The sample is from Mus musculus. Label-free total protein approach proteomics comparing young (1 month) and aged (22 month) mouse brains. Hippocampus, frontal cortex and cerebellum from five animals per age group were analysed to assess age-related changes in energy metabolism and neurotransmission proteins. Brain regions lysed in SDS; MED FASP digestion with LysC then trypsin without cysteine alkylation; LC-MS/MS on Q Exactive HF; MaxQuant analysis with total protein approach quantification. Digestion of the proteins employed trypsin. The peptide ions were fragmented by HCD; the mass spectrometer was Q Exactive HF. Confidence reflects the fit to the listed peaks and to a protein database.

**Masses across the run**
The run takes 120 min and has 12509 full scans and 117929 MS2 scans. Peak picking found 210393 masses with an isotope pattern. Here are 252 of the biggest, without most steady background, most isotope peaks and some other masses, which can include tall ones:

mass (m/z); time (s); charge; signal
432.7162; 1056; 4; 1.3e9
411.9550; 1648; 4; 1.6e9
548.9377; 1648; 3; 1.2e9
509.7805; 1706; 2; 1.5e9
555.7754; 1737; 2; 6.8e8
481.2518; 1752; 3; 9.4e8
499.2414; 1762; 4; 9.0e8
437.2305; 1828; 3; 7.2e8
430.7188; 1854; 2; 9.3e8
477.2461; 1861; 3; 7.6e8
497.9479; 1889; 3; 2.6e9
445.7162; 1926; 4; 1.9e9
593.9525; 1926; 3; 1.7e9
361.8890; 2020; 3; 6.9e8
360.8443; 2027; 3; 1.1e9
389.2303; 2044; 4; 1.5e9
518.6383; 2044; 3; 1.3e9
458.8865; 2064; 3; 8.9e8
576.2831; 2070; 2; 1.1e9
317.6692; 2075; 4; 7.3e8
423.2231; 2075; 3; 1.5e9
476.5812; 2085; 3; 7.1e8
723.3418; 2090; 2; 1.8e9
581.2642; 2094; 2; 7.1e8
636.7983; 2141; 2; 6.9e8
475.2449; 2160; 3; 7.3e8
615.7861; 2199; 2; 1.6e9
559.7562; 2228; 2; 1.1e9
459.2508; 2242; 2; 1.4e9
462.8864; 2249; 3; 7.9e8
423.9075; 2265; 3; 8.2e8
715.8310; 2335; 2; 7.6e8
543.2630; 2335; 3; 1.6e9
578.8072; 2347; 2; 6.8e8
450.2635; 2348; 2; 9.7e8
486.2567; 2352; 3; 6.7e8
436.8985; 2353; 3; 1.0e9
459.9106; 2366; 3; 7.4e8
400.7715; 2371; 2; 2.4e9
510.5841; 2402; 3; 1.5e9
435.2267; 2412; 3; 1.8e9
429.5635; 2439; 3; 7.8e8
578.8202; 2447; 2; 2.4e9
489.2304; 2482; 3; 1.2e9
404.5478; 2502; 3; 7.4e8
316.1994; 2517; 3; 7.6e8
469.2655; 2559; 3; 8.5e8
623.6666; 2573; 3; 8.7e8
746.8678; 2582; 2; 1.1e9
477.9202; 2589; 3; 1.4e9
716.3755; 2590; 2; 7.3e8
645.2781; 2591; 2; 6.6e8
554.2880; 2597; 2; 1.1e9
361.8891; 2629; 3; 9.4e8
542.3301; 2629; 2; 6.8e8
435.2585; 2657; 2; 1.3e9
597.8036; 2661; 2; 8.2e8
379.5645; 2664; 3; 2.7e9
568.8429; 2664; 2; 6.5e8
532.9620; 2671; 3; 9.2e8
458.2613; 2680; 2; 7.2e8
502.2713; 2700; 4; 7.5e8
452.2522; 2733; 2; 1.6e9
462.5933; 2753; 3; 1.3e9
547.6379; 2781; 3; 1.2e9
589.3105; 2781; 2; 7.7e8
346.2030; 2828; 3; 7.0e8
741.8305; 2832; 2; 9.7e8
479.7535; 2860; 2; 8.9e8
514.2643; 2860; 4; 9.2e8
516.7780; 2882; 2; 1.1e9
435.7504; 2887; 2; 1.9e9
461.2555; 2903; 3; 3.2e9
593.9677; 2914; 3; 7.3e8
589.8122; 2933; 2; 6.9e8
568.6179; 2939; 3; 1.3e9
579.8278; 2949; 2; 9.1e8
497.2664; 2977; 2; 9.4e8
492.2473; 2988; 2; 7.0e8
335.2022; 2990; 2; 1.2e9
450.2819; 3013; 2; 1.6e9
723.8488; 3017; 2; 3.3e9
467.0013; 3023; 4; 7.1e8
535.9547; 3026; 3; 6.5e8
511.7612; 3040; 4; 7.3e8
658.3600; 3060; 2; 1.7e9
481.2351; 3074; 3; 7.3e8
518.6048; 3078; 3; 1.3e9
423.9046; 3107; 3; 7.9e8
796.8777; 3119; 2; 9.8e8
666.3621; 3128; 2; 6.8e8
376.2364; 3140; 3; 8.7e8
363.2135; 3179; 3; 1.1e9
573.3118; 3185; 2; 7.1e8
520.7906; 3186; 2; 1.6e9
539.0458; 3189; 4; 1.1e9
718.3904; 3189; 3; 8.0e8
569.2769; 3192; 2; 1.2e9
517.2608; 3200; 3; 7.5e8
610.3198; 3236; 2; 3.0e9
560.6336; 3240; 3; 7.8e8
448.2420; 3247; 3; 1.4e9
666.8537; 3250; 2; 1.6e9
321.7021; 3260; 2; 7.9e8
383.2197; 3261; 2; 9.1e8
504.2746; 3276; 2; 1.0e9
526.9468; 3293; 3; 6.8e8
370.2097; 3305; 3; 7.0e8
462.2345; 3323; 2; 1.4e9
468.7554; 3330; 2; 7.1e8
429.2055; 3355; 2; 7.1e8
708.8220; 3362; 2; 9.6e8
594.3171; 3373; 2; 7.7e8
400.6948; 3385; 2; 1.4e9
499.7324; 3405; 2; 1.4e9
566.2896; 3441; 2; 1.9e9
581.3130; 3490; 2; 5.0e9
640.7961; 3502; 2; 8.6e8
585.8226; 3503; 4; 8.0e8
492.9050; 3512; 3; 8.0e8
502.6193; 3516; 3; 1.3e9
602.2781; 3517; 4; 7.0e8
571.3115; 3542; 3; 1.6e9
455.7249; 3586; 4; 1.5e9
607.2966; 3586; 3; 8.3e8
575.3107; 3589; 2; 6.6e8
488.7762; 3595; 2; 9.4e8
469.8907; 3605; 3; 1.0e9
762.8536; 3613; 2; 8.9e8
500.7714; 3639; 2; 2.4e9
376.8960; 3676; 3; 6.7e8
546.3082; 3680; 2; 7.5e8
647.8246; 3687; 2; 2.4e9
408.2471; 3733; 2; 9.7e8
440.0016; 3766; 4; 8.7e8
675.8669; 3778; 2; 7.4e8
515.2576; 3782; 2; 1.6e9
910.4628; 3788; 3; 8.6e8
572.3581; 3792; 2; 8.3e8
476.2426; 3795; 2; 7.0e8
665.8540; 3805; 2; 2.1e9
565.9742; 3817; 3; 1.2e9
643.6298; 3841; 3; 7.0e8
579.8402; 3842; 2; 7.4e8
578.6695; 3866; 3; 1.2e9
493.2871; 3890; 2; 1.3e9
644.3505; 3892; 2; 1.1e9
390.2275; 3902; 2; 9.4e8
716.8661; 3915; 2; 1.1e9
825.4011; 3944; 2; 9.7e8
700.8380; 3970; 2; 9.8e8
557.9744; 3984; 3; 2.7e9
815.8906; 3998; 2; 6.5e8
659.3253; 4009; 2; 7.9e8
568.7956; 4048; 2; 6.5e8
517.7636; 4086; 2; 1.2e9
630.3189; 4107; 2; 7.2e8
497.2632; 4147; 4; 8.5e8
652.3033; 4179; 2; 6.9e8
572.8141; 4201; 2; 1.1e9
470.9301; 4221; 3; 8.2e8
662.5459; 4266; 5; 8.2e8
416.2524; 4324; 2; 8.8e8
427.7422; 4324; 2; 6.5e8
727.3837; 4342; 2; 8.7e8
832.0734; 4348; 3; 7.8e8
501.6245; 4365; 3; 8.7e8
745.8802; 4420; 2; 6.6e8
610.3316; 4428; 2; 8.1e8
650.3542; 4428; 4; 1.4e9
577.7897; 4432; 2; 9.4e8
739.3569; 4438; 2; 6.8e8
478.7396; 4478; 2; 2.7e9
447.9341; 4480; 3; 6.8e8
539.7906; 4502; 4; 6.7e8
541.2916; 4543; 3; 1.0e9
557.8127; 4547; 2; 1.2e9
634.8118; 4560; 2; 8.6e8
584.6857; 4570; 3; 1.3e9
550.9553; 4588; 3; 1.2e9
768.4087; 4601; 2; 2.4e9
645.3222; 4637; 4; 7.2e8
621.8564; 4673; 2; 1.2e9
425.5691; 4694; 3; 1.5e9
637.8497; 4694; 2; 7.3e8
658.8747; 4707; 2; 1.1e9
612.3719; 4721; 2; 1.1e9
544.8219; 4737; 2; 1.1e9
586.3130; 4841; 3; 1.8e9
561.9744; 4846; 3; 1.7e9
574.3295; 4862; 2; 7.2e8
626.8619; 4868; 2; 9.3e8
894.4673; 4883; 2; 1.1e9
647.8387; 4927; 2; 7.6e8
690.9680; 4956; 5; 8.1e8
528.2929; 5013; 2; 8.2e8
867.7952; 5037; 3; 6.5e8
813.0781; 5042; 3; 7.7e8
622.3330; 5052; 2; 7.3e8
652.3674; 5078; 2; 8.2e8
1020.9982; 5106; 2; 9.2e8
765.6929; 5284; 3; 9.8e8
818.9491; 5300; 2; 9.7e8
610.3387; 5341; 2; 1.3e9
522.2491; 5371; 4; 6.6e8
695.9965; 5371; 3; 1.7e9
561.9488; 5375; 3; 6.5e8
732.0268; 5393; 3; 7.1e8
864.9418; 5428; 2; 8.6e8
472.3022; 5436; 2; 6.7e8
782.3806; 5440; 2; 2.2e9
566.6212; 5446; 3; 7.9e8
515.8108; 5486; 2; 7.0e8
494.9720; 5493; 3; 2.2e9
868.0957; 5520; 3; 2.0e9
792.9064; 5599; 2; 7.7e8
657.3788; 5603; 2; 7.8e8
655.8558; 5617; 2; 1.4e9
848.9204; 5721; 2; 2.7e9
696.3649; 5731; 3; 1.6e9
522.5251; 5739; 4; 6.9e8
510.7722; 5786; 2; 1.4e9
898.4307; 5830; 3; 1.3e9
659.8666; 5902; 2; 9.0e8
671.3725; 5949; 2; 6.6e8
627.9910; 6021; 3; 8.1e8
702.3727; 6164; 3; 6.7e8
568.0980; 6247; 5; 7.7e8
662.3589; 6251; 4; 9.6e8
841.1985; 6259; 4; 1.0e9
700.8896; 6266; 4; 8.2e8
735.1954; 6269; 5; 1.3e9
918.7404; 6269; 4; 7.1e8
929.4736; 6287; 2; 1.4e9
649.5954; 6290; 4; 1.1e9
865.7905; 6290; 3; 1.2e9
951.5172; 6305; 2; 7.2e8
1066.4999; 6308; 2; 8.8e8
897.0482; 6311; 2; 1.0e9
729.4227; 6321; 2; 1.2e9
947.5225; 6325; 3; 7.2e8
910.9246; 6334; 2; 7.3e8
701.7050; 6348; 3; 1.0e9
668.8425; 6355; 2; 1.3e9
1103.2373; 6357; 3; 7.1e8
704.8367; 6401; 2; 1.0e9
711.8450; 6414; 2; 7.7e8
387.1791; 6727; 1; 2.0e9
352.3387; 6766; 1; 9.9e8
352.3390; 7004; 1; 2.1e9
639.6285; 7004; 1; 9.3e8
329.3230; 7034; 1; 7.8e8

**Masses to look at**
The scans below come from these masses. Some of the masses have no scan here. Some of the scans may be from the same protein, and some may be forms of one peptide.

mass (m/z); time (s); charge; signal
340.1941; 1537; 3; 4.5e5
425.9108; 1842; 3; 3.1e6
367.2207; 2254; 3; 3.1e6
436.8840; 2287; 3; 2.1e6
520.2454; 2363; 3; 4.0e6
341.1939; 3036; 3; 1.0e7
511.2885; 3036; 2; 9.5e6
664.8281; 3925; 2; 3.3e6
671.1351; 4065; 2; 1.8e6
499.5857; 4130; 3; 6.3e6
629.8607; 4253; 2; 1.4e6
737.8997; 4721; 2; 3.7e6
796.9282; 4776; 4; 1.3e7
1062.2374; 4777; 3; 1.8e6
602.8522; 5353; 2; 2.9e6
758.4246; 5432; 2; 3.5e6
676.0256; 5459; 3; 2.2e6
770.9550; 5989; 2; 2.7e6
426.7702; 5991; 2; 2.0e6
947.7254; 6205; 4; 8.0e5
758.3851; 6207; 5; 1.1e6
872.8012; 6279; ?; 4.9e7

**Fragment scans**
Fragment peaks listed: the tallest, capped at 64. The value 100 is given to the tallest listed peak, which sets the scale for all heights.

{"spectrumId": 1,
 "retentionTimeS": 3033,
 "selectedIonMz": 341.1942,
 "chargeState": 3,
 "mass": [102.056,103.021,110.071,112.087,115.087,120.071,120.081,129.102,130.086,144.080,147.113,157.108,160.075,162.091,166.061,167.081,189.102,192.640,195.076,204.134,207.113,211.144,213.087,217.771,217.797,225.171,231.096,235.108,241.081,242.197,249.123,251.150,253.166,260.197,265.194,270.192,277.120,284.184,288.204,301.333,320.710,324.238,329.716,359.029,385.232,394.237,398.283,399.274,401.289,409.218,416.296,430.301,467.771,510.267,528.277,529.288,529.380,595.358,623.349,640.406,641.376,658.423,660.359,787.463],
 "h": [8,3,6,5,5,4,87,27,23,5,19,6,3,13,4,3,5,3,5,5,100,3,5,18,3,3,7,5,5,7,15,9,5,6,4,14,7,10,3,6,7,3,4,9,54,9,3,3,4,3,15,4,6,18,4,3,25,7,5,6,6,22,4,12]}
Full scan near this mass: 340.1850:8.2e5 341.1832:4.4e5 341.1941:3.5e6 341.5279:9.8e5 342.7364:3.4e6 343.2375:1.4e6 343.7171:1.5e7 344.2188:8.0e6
Annotated peaks:
147.113  y(1) +K
260.197  y(2) +L
416.296  y(3) +R
529.380  y(4) +L
265.194  y(4)(2+)
658.423  y(5) +E
329.716  y(5)(2+)
787.463  y(6) +E
394.237  y(6)(2+)
467.771  y(7)(2+) +F
235.108  b(2) +SF
129.102  y(1)-H2O
130.086  y(1)-NH3
399.274  y(3)-NH3
640.406  y(5)-H2O
320.710  y(5)-H2O(2+)
385.232  y(6)-H2O(2+)
207.113  a(2)
242.197  LR-CO internal
249.123  FE-CO internal
270.192  LR internal
277.120  FE internal
528.277  EELR internal
102.056  Imm-E
112.087  Imm-R-NH3
120.081  Imm-F
Match: SFEELRLK
Confidence in the match: 99%
Protein: ATP-dependent RNA helicase DDX19A (Ddx19a, Q61655)

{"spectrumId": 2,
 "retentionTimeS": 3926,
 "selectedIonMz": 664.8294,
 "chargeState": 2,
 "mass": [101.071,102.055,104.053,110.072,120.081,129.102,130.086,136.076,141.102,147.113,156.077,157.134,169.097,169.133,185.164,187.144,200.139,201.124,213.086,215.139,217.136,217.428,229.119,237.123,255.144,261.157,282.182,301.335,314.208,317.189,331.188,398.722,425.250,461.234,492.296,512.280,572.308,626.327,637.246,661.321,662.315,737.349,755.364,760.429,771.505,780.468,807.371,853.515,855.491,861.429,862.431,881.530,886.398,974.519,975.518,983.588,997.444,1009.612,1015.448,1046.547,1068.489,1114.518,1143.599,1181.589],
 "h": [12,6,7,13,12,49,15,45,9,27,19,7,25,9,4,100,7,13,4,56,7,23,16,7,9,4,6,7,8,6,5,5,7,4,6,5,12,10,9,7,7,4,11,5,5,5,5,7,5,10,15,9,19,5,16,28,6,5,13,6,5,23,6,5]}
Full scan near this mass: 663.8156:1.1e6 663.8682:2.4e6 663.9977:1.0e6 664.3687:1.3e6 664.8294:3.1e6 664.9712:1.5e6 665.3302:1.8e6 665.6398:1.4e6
Annotated peaks:
147.113  y(1) +K
1015.448  y(8)
1114.518  y(9) +V
215.139  b(2) +TL
314.208  b(3) +V
461.234  b(4) +M(ox)
129.102  y(1)-H2O
130.086  y(1)-NH3
997.444  y(8)-H2O
187.144  a(2)
101.071  Imm-Q
102.055  Imm-E
104.053  Imm-M
120.081  Imm-F
Match: TLVM(ox)LTQCFEK
Confidence in the match: 30%
Could also be: none of these (70%)
Protein: Phosphatidylinositol phosphatase PTPRQ (Ptprq, P0C5E4), if the peptide is right

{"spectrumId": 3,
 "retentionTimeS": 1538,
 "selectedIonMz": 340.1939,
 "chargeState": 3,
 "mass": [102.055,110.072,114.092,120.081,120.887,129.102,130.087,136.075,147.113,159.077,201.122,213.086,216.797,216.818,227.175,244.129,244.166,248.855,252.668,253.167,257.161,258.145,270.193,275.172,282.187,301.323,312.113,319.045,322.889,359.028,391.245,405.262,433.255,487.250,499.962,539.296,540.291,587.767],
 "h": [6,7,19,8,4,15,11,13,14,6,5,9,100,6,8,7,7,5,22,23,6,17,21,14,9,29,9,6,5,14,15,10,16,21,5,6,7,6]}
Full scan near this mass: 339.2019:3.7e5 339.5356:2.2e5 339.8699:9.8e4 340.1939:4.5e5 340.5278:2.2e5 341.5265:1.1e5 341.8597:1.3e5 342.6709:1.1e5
Annotated peaks:
147.113  y(1) +K
275.172  y(2) +Q
487.250  y(4) +PD
244.129  y(4)(2+)
270.193  b(2) +IR
433.255  b(3) +Y
129.102  y(1)-H2O
130.087  y(1)-NH3
257.161  y(2)-H2O
258.145  y(2)-NH3
253.167  b(2)-NH3
405.262  a(3)
136.075  Imm-Y
Match: IRYVPDQK
Confidence in the match: 95%
Protein: ATP-dependent DNA/RNA helicase DHX36 (Dhx36, Q8VHK9)

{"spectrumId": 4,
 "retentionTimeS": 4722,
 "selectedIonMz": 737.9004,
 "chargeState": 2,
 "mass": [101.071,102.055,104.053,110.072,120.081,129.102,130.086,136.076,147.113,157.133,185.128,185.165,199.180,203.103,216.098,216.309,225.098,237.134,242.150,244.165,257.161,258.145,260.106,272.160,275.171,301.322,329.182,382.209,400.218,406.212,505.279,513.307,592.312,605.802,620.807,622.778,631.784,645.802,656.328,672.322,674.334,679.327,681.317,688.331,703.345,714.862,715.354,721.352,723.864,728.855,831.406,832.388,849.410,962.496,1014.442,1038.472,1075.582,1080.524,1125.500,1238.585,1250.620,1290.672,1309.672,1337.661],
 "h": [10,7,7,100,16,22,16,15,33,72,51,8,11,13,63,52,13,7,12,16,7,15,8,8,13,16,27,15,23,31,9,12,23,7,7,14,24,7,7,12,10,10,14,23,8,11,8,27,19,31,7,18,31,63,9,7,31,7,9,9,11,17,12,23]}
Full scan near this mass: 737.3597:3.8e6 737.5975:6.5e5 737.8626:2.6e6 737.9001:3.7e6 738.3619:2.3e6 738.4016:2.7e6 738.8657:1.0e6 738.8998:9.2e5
Annotated peaks:
147.113  y(1) +K
275.171  y(2) +Q
406.212  y(3) +M
505.279  y(4) +V
592.312  y(5) +S
721.352  y(6) +E
849.410  y(7) +Q
962.496  y(8) +L
1075.582  y(9) +I
1290.672  y(11) +SQ
185.128  b(2) +AI
272.160  b(3) +S
400.218  b(4) +Q
513.307  b(5) +I
129.102  y(1)-H2O
130.086  y(1)-NH3
257.161  y(2)-H2O
258.145  y(2)-NH3
703.345  y(6)-H2O
831.406  y(7)-H2O
832.388  y(7)-NH3
382.209  b(4)-H2O
157.133  a(2)
244.165  a(3)
216.098  SQ internal
242.150  QI internal
260.106  MQ internal
329.182  ISQ internal
101.071  Imm-Q
102.055  Imm-E
104.053  Imm-M
Match: AISQILQESVMQK
Confidence in the match: 99%
Protein: E3 ubiquitin-protein ligase LRSAM1 (Lrsam1, Q80ZI6)

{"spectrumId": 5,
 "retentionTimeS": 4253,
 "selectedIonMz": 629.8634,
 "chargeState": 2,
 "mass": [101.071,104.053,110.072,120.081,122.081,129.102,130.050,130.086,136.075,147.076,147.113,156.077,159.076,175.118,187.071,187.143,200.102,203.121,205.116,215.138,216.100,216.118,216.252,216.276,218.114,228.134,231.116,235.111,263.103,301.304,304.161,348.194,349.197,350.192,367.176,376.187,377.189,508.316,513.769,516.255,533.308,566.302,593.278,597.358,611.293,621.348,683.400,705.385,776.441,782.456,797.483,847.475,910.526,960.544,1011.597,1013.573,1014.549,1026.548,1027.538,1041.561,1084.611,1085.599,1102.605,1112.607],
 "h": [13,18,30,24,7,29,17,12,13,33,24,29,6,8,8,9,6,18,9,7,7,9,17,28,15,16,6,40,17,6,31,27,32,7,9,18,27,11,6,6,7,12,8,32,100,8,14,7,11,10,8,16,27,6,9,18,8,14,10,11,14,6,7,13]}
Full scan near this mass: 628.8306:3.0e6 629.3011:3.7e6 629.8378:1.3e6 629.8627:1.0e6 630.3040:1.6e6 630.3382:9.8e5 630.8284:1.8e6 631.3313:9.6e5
Annotated peaks: none made
Match: not identified

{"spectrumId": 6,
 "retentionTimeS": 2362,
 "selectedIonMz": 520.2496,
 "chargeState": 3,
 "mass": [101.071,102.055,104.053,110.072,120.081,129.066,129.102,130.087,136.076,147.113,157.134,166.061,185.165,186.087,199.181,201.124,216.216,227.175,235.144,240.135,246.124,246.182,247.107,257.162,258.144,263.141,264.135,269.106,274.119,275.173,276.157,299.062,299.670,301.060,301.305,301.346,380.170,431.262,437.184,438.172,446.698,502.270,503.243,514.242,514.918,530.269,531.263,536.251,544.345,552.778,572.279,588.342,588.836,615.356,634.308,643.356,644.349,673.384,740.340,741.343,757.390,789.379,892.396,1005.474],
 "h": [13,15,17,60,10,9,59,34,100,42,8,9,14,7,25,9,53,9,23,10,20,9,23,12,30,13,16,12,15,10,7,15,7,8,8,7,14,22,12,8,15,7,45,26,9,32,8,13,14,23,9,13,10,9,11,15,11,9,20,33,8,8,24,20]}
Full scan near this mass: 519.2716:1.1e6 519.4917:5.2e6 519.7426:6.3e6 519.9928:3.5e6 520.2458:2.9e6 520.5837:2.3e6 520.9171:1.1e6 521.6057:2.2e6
Annotated peaks:
147.113  y(1) +K
276.157  y(2) +E
789.379  y(6)
892.396  y(7) +C
446.698  y(7)(2+)
1005.474  y(8) +L
503.243  y(8)(2+)
552.778  y(9)(2+) +V
634.308  y(10)(2+) +Y
129.102  y(1)-H2O
130.087  y(1)-NH3
258.144  y(2)-H2O
274.119  b(2)-H2O
437.184  b(3)-H2O
438.172  b(3)-NH3
536.251  b(4)-H2O
101.071  a(1)
264.135  a(2)
514.242  p-H2O(3+)
102.055  Imm-E
136.076  Imm-Y
Match: QYYVLCNNREEK
Confidence in the match: 99%
Protein: ATP-dependent RNA helicase DDX19A (Ddx19a, Q61655)

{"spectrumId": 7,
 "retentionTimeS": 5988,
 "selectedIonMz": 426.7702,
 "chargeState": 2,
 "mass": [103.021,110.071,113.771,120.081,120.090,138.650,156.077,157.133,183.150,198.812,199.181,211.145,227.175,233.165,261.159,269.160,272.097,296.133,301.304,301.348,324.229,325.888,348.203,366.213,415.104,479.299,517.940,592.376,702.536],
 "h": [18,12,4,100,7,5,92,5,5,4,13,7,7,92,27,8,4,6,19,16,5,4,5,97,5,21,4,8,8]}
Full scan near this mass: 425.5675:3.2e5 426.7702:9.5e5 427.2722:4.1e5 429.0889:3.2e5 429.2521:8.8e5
Annotated peaks:
156.077  y(1) +H
269.160  y(2) +L
366.213  y(3) +P
479.299  y(4) +I
592.376  y(5) +I
261.159  b(2) +FL
348.203  y(3)-H2O
233.165  a(2)
183.150  IP-CO internal
199.181  LI-CO internal
211.145  IP internal
227.175  LI internal
324.229  IIP internal
110.071  Imm-H
120.081  Imm-F
Match: FLIIPLH
Confidence in the match: 99%
Protein: ATP-dependent DNA/RNA helicase DHX36 (Dhx36, Q8VHK9)

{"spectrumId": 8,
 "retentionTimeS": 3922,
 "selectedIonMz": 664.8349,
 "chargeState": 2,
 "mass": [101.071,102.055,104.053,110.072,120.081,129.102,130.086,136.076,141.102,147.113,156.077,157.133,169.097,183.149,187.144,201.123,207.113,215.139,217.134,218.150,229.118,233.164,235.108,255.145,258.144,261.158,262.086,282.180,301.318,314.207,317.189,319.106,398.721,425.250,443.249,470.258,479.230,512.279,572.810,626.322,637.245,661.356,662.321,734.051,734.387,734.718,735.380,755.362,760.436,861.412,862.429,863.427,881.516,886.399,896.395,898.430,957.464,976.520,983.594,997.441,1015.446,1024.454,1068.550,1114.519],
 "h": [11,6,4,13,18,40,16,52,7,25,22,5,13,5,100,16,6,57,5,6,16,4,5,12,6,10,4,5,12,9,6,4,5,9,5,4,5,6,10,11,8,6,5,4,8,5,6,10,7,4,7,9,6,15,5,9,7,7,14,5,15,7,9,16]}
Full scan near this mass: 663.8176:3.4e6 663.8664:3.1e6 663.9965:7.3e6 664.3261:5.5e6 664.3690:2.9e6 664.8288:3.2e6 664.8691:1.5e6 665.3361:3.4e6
Annotated peaks:
147.113  y(1) +K
1015.446  y(8)
1114.519  y(9) +V
215.139  b(2) +TL
314.207  b(3) +V
129.102  y(1)-H2O
130.086  y(1)-NH3
258.144  y(2)-H2O
997.441  y(8)-H2O
187.144  a(2)
101.071  Imm-Q
102.055  Imm-E
104.053  Imm-M
120.081  Imm-F
Match: TLVM(ox)LTQCFEK
Confidence in the match: 30%
Could also be: none of these (70%)
Protein: Phosphatidylinositol phosphatase PTPRQ (Ptprq, P0C5E4), if the peptide is right

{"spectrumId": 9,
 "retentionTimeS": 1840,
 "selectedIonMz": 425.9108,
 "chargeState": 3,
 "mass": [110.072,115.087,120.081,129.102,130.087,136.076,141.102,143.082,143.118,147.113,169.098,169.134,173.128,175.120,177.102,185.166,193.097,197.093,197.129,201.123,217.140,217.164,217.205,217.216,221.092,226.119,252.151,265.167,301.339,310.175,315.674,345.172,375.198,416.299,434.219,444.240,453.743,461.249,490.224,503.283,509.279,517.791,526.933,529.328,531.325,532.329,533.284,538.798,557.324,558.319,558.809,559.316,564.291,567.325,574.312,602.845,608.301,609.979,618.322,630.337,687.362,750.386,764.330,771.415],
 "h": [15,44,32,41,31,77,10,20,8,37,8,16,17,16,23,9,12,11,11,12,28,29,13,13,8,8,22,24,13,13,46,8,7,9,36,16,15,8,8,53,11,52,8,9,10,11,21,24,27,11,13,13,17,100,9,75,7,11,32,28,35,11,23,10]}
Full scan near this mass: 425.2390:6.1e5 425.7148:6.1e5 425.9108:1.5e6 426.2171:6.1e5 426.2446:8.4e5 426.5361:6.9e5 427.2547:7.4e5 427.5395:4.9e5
Annotated peaks:
147.113  y(1) +K
461.249  y(7)(2+)
517.791  y(8)(2+) +I
567.325  y(9)(2+) +V
602.845  y(10)(2+) +A
143.082  b(2) +AA
129.102  y(1)-H2O
130.087  y(1)-NH3
509.279  y(8)-NH3(2+)
558.319  y(9)-H2O(2+)
558.809  y(9)-NH3(2+)
115.087  a(2)
120.081  Imm-F
559.316  y(9)-NH3(2+)+i
Match: AAVIERFREGK
Confidence in the match: 95%
Protein: ATP-dependent RNA helicase DDX19A (Ddx19a, Q61655)
Another precursor seems to contribute: YGPVMQR (2+), giving y(1) 175.120, b(2) 221.092, y(3) 434.219, y(4) 533.284, y(5) 630.337, y(6) 687.362

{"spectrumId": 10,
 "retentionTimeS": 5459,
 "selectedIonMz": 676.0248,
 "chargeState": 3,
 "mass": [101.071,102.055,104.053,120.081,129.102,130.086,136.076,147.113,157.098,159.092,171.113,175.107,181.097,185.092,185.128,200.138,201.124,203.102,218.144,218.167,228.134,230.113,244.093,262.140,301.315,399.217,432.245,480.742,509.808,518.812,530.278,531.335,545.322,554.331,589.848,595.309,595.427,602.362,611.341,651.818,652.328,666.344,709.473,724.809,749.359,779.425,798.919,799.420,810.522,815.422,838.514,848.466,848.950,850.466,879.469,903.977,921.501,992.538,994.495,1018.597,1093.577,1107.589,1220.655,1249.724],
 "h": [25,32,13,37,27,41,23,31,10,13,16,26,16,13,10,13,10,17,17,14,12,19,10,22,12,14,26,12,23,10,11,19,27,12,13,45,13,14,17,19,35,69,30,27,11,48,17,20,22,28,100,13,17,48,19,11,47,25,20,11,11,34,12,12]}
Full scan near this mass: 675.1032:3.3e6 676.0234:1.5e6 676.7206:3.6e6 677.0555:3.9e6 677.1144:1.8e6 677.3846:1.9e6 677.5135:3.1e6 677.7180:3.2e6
Annotated peaks:
147.113  y(1) +K
602.362  y(5)
879.469  y(7) +NY
994.495  y(8) +D
1107.589  y(9) +L
1220.655  y(10) +I
798.919  y(13)(2+) +TQF
848.466  y(14)(2+) +V
203.102  b(2) +TT
129.102  y(1)-H2O
130.086  y(1)-NH3
903.977  y(15)-NH3(2+)
185.092  b(2)-H2O
175.107  a(2)
101.071  Imm-Q
102.055  Imm-E
120.081  Imm-F
136.076  Imm-Y
799.420  y(13)(2+)+i
Match: TTQVTQFILDNYIERGK
Confidence in the match: 99%
Protein: ATP-dependent DNA/RNA helicase DHX36 (Dhx36, Q8VHK9)

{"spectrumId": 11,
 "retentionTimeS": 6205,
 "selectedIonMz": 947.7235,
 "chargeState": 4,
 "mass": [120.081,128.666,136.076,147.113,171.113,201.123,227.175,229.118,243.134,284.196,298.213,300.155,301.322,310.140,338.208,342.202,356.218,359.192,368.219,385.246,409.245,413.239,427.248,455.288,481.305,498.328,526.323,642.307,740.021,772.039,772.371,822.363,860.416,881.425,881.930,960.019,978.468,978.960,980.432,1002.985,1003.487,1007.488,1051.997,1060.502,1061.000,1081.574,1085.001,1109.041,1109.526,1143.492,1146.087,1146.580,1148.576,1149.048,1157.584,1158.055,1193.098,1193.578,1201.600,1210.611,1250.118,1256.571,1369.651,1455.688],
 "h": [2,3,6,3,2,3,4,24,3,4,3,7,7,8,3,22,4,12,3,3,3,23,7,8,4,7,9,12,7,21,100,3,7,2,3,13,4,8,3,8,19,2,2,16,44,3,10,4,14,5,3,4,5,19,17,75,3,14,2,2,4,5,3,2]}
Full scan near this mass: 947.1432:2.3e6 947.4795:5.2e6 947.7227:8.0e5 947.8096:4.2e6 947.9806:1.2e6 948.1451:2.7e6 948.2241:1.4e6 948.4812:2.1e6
Annotated peaks:
147.113  y(1) +K
427.248  y(10)(3+)
960.019  y(16)(2+)
1081.574  y(18)(2+) +NE
1146.087  y(19)(2+) +E
980.432  b(8)
1143.492  b(9) +Y
1256.571  b(10) +L
1369.651  b(11) +L
1201.600  y(20)-NH3(2+)
136.076  Imm-Y
1146.580  y(19)(2+)+i
Match: SYIDRDTEYLLQENEPNLSLDQHLLEDLQRK
Confidence in the match: 90%
Protein: a variant or close relative of ATP-dependent DNA/RNA helicase DHX36 (Dhx36, Q8VHK9)

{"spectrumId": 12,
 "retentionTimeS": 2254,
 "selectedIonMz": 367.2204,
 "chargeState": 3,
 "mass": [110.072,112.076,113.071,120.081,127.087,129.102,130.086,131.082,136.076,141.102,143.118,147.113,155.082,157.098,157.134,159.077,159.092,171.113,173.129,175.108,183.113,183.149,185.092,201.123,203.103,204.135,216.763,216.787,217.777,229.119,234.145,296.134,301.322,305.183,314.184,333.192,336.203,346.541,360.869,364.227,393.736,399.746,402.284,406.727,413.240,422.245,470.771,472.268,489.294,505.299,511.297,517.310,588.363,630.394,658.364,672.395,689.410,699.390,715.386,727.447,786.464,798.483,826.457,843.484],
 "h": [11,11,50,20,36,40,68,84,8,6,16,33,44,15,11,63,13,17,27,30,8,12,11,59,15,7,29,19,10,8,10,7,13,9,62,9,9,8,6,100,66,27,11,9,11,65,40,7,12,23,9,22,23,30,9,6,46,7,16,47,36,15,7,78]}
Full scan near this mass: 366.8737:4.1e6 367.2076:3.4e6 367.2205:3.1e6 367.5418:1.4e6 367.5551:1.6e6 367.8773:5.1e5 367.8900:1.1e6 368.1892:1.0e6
Annotated peaks:
147.113  y(1) +K
402.284  y(3) +RV
517.310  y(4) +D
630.394  y(5) +L
727.447  y(6) +P
364.227  y(6)(2+)
798.483  y(7) +A
399.746  y(7)(2+)
203.103  b(2) +TT
129.102  y(1)-H2O
130.086  y(1)-NH3
185.092  b(2)-H2O
175.108  a(2)
Match: TTVAPLDRVK
Confidence in the match: 99%
Protein: Solute carrier family 25 member 16 (Slc25a16, Q8C0K5)
Another precursor seems to contribute: GTPGPTVRWK (3+), giving b(2) 159.077, y(2) 333.192, y(3) 489.294, y(4) 588.363, y(5) 689.410, y(6) 786.464, y(7) 843.484

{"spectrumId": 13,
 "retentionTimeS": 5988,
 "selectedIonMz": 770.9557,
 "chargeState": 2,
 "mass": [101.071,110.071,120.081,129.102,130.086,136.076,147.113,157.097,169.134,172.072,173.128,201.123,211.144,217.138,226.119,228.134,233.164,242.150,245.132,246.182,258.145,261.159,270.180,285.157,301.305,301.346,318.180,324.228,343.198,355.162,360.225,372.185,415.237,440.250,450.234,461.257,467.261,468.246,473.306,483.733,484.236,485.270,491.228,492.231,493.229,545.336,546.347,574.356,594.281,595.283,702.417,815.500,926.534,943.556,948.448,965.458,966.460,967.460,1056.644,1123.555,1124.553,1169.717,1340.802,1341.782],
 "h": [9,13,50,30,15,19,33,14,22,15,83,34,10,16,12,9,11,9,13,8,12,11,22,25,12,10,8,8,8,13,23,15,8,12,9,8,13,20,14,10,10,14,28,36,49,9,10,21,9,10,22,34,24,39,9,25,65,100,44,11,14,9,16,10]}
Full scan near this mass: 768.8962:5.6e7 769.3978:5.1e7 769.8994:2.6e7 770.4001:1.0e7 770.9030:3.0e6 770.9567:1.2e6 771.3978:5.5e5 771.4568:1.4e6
Annotated peaks:
147.113  y(1) +K
246.182  y(2) +V
360.225  y(3) +N
473.306  y(4) +L
574.356  y(5) +T
702.417  y(6) +Q
815.500  y(7) +L
943.556  y(8) +Q
1056.644  y(9) +L
1169.717  y(10) +L
1340.802  y(12) +GN
201.123  b(2) +SI
258.145  b(3) +G
372.185  b(4) +N
485.270  b(5) +L
129.102  y(1)-H2O
130.086  y(1)-NH3
343.198  y(3)-NH3
926.534  y(8)-NH3
355.162  b(4)-NH3
467.261  b(5)-H2O
468.246  b(5)-NH3
173.128  a(2)
285.157  IGN internal
101.071  Imm-Q
Match: SIGNLLQLQTLNVK
Confidence in the match: 99%
Protein: E3 ubiquitin-protein ligase LRSAM1 (Lrsam1, Q80ZI6)

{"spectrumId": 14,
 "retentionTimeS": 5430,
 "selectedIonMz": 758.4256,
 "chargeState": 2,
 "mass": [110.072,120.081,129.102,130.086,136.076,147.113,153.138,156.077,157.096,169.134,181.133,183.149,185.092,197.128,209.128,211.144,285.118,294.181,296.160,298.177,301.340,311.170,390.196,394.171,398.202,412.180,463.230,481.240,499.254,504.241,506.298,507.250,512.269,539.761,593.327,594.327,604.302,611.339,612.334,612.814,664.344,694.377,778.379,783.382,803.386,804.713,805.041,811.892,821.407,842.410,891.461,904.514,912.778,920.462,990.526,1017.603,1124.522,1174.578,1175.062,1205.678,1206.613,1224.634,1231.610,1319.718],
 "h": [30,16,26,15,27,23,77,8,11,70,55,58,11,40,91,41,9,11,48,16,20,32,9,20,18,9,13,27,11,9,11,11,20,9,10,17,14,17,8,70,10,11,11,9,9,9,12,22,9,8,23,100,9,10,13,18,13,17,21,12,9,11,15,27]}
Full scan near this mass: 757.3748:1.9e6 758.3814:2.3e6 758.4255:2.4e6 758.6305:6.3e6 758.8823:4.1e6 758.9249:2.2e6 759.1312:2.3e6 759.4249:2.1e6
Annotated peaks: none made
Match: unknown

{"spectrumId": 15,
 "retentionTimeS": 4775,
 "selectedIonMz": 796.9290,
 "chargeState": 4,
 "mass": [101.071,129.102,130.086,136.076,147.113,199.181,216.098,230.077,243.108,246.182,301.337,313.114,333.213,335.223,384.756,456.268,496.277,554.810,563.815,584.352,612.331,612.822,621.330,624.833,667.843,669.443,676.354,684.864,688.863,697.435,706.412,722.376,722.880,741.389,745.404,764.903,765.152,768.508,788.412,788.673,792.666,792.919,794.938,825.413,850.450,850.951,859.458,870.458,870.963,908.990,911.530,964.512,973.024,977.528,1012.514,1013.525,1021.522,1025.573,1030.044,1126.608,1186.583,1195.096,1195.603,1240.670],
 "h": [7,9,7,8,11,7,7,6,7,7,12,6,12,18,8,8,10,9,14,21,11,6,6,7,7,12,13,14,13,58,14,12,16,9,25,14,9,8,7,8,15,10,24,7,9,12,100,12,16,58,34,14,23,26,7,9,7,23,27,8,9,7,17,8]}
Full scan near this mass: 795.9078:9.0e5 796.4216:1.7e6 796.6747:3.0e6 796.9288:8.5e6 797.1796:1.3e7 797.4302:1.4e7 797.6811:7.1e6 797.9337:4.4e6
Annotated peaks:
147.113  y(1) +K
246.182  y(2) +V
333.213  y(3) +S
496.277  y(4) +Y
706.412  y(6) +PL
977.528  y(9) +PSS
624.833  y(11)(2+) +RD
688.863  y(12)(2+) +Q
745.404  y(13)(2+) +L
794.938  y(14)(2+) +V
859.458  y(15)(2+) +E
908.990  y(16)(2+) +V
973.024  y(17)(2+) +Q
1030.044  y(18)(2+) +N
1195.096  y(21)(2+) +DNT
584.352  b(5)
697.435  b(6) +L
911.530  b(8) +VD
456.268  b(8)(2+)
1025.573  b(9) +N
563.815  b(10)(2+) +T
1240.670  b(11) +N
684.864  b(12)(2+) +Q
1013.525  b(27)(3+)
129.102  y(1)-H2O
130.086  y(1)-NH3
850.450  y(15)-H2O(2+)
850.951  y(15)-NH3(2+)
964.512  y(17)-NH3(2+)
1021.522  y(18)-NH3(2+)
1186.583  y(21)-NH3(2+)
554.810  b(10)-H2O(2+)
676.354  b(12)-NH3(2+)
199.181  a(2)
669.443  a(6)
792.666  p-NH3(4+)
216.098  NT internal
230.077  DN internal
243.108  NQ internal
101.071  Imm-Q
136.076  Imm-Y
792.919  p-NH3(4+)+i
1195.603  y(21)(2+)+i
Match: LIRSNLVDNTNQVEVLQRDPSSPLYSVK
Confidence in the match: 99%
Protein: ATP-dependent RNA helicase DDX19A (Ddx19a, Q61655)

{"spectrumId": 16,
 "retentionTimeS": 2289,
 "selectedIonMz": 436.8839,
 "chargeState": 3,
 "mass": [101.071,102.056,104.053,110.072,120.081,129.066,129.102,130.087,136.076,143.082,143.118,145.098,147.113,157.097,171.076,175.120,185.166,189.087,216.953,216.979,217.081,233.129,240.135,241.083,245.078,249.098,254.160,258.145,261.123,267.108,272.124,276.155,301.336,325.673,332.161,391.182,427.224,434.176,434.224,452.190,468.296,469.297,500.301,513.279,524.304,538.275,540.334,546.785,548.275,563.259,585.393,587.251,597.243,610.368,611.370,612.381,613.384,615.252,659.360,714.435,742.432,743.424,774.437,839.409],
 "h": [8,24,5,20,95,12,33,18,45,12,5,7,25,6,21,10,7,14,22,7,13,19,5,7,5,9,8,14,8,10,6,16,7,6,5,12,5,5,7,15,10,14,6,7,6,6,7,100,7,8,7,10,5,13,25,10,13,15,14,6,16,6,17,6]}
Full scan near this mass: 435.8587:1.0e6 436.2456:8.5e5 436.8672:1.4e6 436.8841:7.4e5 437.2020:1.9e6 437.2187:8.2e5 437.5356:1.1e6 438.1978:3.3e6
Annotated peaks:
175.120  y(1) +R
434.224  y(3) +MQ
563.259  y(4) +E
839.409  y(6) +YI
546.785  y(8)(2+) +PR
217.081  b(2) +TD
538.275  y(8)-NH3(2+)
189.087  a(2)
101.071  Imm-Q
102.056  Imm-E
104.053  Imm-M
136.076  Imm-Y
Match: TDPRYIEMQR
Confidence in the match: 99%
Protein: ATP-dependent DNA/RNA helicase DHX36 (Dhx36, Q8VHK9)

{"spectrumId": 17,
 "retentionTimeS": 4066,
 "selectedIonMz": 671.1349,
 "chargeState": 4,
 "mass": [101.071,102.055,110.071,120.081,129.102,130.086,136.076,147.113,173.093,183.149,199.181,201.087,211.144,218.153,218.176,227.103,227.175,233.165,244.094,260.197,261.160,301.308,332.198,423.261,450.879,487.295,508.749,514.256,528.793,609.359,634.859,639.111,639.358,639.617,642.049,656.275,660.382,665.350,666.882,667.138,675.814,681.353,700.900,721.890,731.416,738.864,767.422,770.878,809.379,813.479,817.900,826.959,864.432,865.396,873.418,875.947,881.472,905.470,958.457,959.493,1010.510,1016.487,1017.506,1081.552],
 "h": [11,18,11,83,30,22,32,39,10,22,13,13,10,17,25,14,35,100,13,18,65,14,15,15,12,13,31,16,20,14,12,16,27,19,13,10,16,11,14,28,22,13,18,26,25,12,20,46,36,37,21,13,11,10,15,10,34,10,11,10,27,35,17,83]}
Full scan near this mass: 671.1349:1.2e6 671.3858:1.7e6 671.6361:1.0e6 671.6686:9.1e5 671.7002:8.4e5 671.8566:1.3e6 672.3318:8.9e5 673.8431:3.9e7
Annotated peaks: none made
Match: no peptide assigned
A peptide near this m/z would explain some peaks: FLAENSASVYIK (2+), giving y(1) 147.113, y(2) 260.197, b(2) 261.160, b(3) 332.198, y(3) 423.261, y(5) 609.359, y(8) 881.472, y(9) 1010.510, y(10) 1081.552

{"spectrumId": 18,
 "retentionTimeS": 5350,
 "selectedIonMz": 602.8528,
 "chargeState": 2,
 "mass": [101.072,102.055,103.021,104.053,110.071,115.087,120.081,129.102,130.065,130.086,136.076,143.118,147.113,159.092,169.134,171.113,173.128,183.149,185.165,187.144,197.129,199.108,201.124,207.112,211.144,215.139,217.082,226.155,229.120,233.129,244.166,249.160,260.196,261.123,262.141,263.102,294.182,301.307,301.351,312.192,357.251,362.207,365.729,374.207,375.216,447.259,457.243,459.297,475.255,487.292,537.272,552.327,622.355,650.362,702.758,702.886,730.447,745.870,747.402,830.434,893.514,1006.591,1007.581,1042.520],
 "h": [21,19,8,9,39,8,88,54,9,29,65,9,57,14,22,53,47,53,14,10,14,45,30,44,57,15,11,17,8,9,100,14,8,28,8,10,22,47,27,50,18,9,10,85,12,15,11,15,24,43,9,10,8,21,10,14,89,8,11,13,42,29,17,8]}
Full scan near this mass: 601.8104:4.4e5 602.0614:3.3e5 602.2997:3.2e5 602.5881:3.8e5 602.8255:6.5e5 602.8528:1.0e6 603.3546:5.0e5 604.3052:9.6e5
Annotated peaks:
147.113  y(1) +K
244.166  y(2) +P
357.251  y(3) +L
730.447  y(6) +PYL
365.729  y(6)(2+)
893.514  y(7) +Y
447.259  y(7)(2+)
1006.591  y(8) +L
552.327  y(9)(2+) +P
199.108  b(2) +TP
312.192  b(3) +L
475.255  b(4) +Y
129.102  y(1)-H2O
130.086  y(1)-NH3
226.155  y(2)-H2O
294.182  b(3)-H2O
457.243  b(4)-H2O
171.113  a(2)
374.207  PLY internal
487.292  PYLL internal
537.272  LYPY internal
136.076  Imm-Y
Match: TPLYPYLLPK
Confidence in the match: 99%
Protein: Phospholipase D2 (Pld2, P97813)

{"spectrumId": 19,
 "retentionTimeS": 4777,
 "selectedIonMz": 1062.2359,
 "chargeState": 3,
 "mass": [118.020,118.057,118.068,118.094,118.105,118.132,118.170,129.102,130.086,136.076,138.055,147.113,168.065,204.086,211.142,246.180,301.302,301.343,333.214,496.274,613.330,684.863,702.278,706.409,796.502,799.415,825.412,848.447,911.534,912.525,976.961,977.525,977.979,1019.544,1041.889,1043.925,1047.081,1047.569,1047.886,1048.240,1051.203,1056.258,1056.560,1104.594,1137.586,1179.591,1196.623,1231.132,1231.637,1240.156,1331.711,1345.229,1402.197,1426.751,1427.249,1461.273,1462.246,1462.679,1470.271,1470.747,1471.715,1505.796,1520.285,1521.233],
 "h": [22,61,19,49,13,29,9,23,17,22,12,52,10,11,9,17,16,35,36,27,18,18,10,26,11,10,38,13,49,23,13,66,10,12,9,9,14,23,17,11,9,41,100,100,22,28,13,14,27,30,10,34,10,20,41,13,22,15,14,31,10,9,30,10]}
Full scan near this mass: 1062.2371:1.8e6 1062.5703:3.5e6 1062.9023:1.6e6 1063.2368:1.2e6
Same neutral mass as scan 15, at another charge and at about the same time. Shared peaks include scan 15's b(8), b(12)(2+), y(1), y(2), y(3), y(4), y(6) and y(9).
Annotated peaks:
147.113  y(1) +K
246.180  y(2) +V
333.214  y(3) +S
496.274  y(4) +Y
706.409  y(6) +PL
977.525  y(9) +PSS
1137.586  y(20)(2+)
796.502  b(7)
911.534  b(8) +D
684.863  b(12)(2+)
848.447  b(15)(2+) +VEV
1047.081  b(18)(2+) +LQR
1104.594  b(19)(2+) +D
1196.623  b(21)(2+) +PS
1240.156  b(22)(2+) +S
1345.229  b(24)(2+) +PL
1426.751  b(25)(2+) +Y
1470.271  b(26)(2+) +S
129.102  y(1)-H2O
130.086  y(1)-NH3
1231.637  y(11)-NH3
1470.747  y(26)-H2O(2+)
1231.132  b(22)-H2O(2+)
1461.273  b(26)-H2O(2+)
1056.560  p-NH3(3+)
211.142  PL internal
136.076  Imm-Y
1427.249  b(25)(2+)+i
Match: LIRSNLVDNTNQVEVLQRDPSSPLYSVK
Confidence in the match: 90%
Protein: ATP-dependent RNA helicase DDX19A (Ddx19a, Q61655)

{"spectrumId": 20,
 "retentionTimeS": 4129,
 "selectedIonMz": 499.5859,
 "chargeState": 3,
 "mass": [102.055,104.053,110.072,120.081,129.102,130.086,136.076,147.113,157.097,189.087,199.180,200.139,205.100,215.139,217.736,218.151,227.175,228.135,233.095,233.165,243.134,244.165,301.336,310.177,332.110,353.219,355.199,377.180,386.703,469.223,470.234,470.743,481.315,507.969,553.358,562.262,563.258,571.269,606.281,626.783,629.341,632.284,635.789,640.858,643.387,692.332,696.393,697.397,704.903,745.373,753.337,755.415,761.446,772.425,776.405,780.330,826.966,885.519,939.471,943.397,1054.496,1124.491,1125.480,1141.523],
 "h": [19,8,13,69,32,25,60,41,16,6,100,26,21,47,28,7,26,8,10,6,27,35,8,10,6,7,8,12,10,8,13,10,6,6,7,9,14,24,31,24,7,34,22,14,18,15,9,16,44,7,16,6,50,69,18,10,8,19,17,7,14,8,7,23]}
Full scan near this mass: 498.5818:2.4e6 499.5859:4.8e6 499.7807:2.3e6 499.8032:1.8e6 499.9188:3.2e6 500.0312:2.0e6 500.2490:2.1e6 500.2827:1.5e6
Annotated peaks:
147.113  y(1) +K
310.177  y(2) +Y
629.341  y(4) +RY
776.405  y(5) +F
939.471  y(6) +Y
470.234  y(6)(2+)
1054.496  y(7) +D
1141.523  y(8) +S
571.269  y(8)(2+)
635.789  y(9)(2+) +E
692.332  y(10)(2+) +L
227.175  b(2) +LL
129.102  y(1)-H2O
130.086  y(1)-NH3
1124.491  y(8)-NH3
562.262  y(8)-H2O(2+)
626.783  y(9)-H2O(2+)
199.180  a(2)
215.139  LE-CO internal
243.134  LE internal
332.110  ESD internal
102.055  Imm-E
120.081  Imm-F
136.076  Imm-Y
Match: LLESDYFRYYK
Confidence in the match: 99%
Protein: ERO1-like protein alpha (Ero1a, Q8R180)

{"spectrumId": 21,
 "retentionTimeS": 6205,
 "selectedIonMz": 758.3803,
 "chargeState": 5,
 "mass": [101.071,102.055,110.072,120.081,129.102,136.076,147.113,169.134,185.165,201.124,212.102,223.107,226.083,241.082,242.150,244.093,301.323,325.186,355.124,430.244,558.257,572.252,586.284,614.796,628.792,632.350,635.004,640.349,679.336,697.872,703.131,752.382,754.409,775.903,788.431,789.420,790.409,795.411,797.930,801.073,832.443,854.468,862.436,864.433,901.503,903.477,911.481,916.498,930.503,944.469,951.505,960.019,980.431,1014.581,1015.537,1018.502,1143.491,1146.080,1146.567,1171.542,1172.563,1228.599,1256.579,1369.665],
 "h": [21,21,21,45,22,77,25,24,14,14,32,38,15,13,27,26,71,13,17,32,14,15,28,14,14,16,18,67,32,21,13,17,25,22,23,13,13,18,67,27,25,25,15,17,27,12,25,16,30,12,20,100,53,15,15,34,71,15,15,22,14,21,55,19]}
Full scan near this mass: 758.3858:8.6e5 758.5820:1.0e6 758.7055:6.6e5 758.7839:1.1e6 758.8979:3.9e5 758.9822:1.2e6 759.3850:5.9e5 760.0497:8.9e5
Same neutral mass as scan 11, in a different charge state and at about the same time. Recurring here: that scan's b(8), b(9), b(10), b(11), y(1), y(16)(2+) and y(19)(2+).
Annotated peaks:
147.113  y(1) +K
788.431  y(6)
901.503  y(7) +L
1014.581  y(8) +L
640.349  y(10)(2+) +QH
697.872  y(11)(2+) +D
754.409  y(12)(2+) +L
797.930  y(13)(2+) +S
854.468  y(14)(2+) +L
911.481  y(15)(2+) +N
960.019  y(16)(2+) +P
1146.080  y(19)(2+) +ENE
980.431  b(8)
1143.491  b(9) +Y
572.252  b(9)(2+)
1256.579  b(10) +L
628.792  b(10)(2+)
1369.665  b(11) +L
129.102  y(1)-H2O
789.420  y(13)-NH3(2+)
951.505  y(16)-NH3(2+)
1015.537  y(17)-H2O(2+)
223.107  a(2)
201.124  LS internal
212.102  PN internal
226.083  EN-H2O internal
242.150  LQ internal
244.093  EN internal
325.186  PNL internal
101.071  Imm-Q
102.055  Imm-E
110.072  Imm-H
136.076  Imm-Y
Match: SYIDRDTEYLLQENEPNLSLDQHLLEDLQRK
Confidence in the match: 98%
Protein: a variant or close relative of ATP-dependent DNA/RNA helicase DHX36 (Dhx36, Q8VHK9)

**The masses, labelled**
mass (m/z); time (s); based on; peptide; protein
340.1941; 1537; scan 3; IRYVPDQK; Dhx36
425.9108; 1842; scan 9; AAVIERFREGK; Ddx19a
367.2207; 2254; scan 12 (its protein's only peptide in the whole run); TTVAPLDRVK; Slc25a16 (rests on one peptide)
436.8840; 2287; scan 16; TDPRYIEMQR; Dhx36
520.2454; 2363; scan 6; QYYVLCNNREEK; Ddx19a
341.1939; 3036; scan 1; SFEELRLK; Ddx19a
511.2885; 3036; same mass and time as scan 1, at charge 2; SFEELRLK; Ddx19a
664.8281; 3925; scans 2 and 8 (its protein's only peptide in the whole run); TLVM(ox)LTQCFEK (only a guess); Ptprq, if the peptide is right (rests on one peptide)
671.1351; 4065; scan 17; unknown; -
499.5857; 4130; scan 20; LLESDYFRYYK; Ero1a
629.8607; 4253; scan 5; unknown; -
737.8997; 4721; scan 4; AISQILQESVMQK; Lrsam1
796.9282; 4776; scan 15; LIRSNLVDNTNQVEVLQRDPSSPLYSVK; Ddx19a
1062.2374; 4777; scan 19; LIRSNLVDNTNQVEVLQRDPSSPLYSVK; Ddx19a
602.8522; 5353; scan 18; TPLYPYLLPK; Pld2
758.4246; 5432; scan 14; unknown; -
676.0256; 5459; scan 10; TTQVTQFILDNYIERGK; Dhx36
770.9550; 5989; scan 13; SIGNLLQLQTLNVK; Lrsam1
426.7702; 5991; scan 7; FLIIPLH; Dhx36
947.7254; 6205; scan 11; SYIDRDTEYLLQENEPNLSLDQHLLEDLQRK; a variant or close relative of Dhx36
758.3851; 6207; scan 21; SYIDRDTEYLLQENEPNLSLDQHLLEDLQRK; a variant or close relative of Dhx36
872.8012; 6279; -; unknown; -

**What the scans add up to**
- Scans 1, 6, 9, 15 and 19: 4 peptides of ATP-dependent RNA helicase DDX19A (Ddx19a, Q61655). These scans cover residues 64-99, 308-319 and 372-382 of its 478 residues.
- Scans 3, 7, 10, 11, 16 and 21: 5 peptides of ATP-dependent DNA/RNA helicase DHX36 (Dhx36, Q8VHK9) or of its close relatives.
- Scans 4 and 13: 2 peptides of E3 ubiquitin-protein ligase LRSAM1 (Lrsam1, Q80ZI6). These scans cover residues 122-135 and 442-454 of its 727 residues.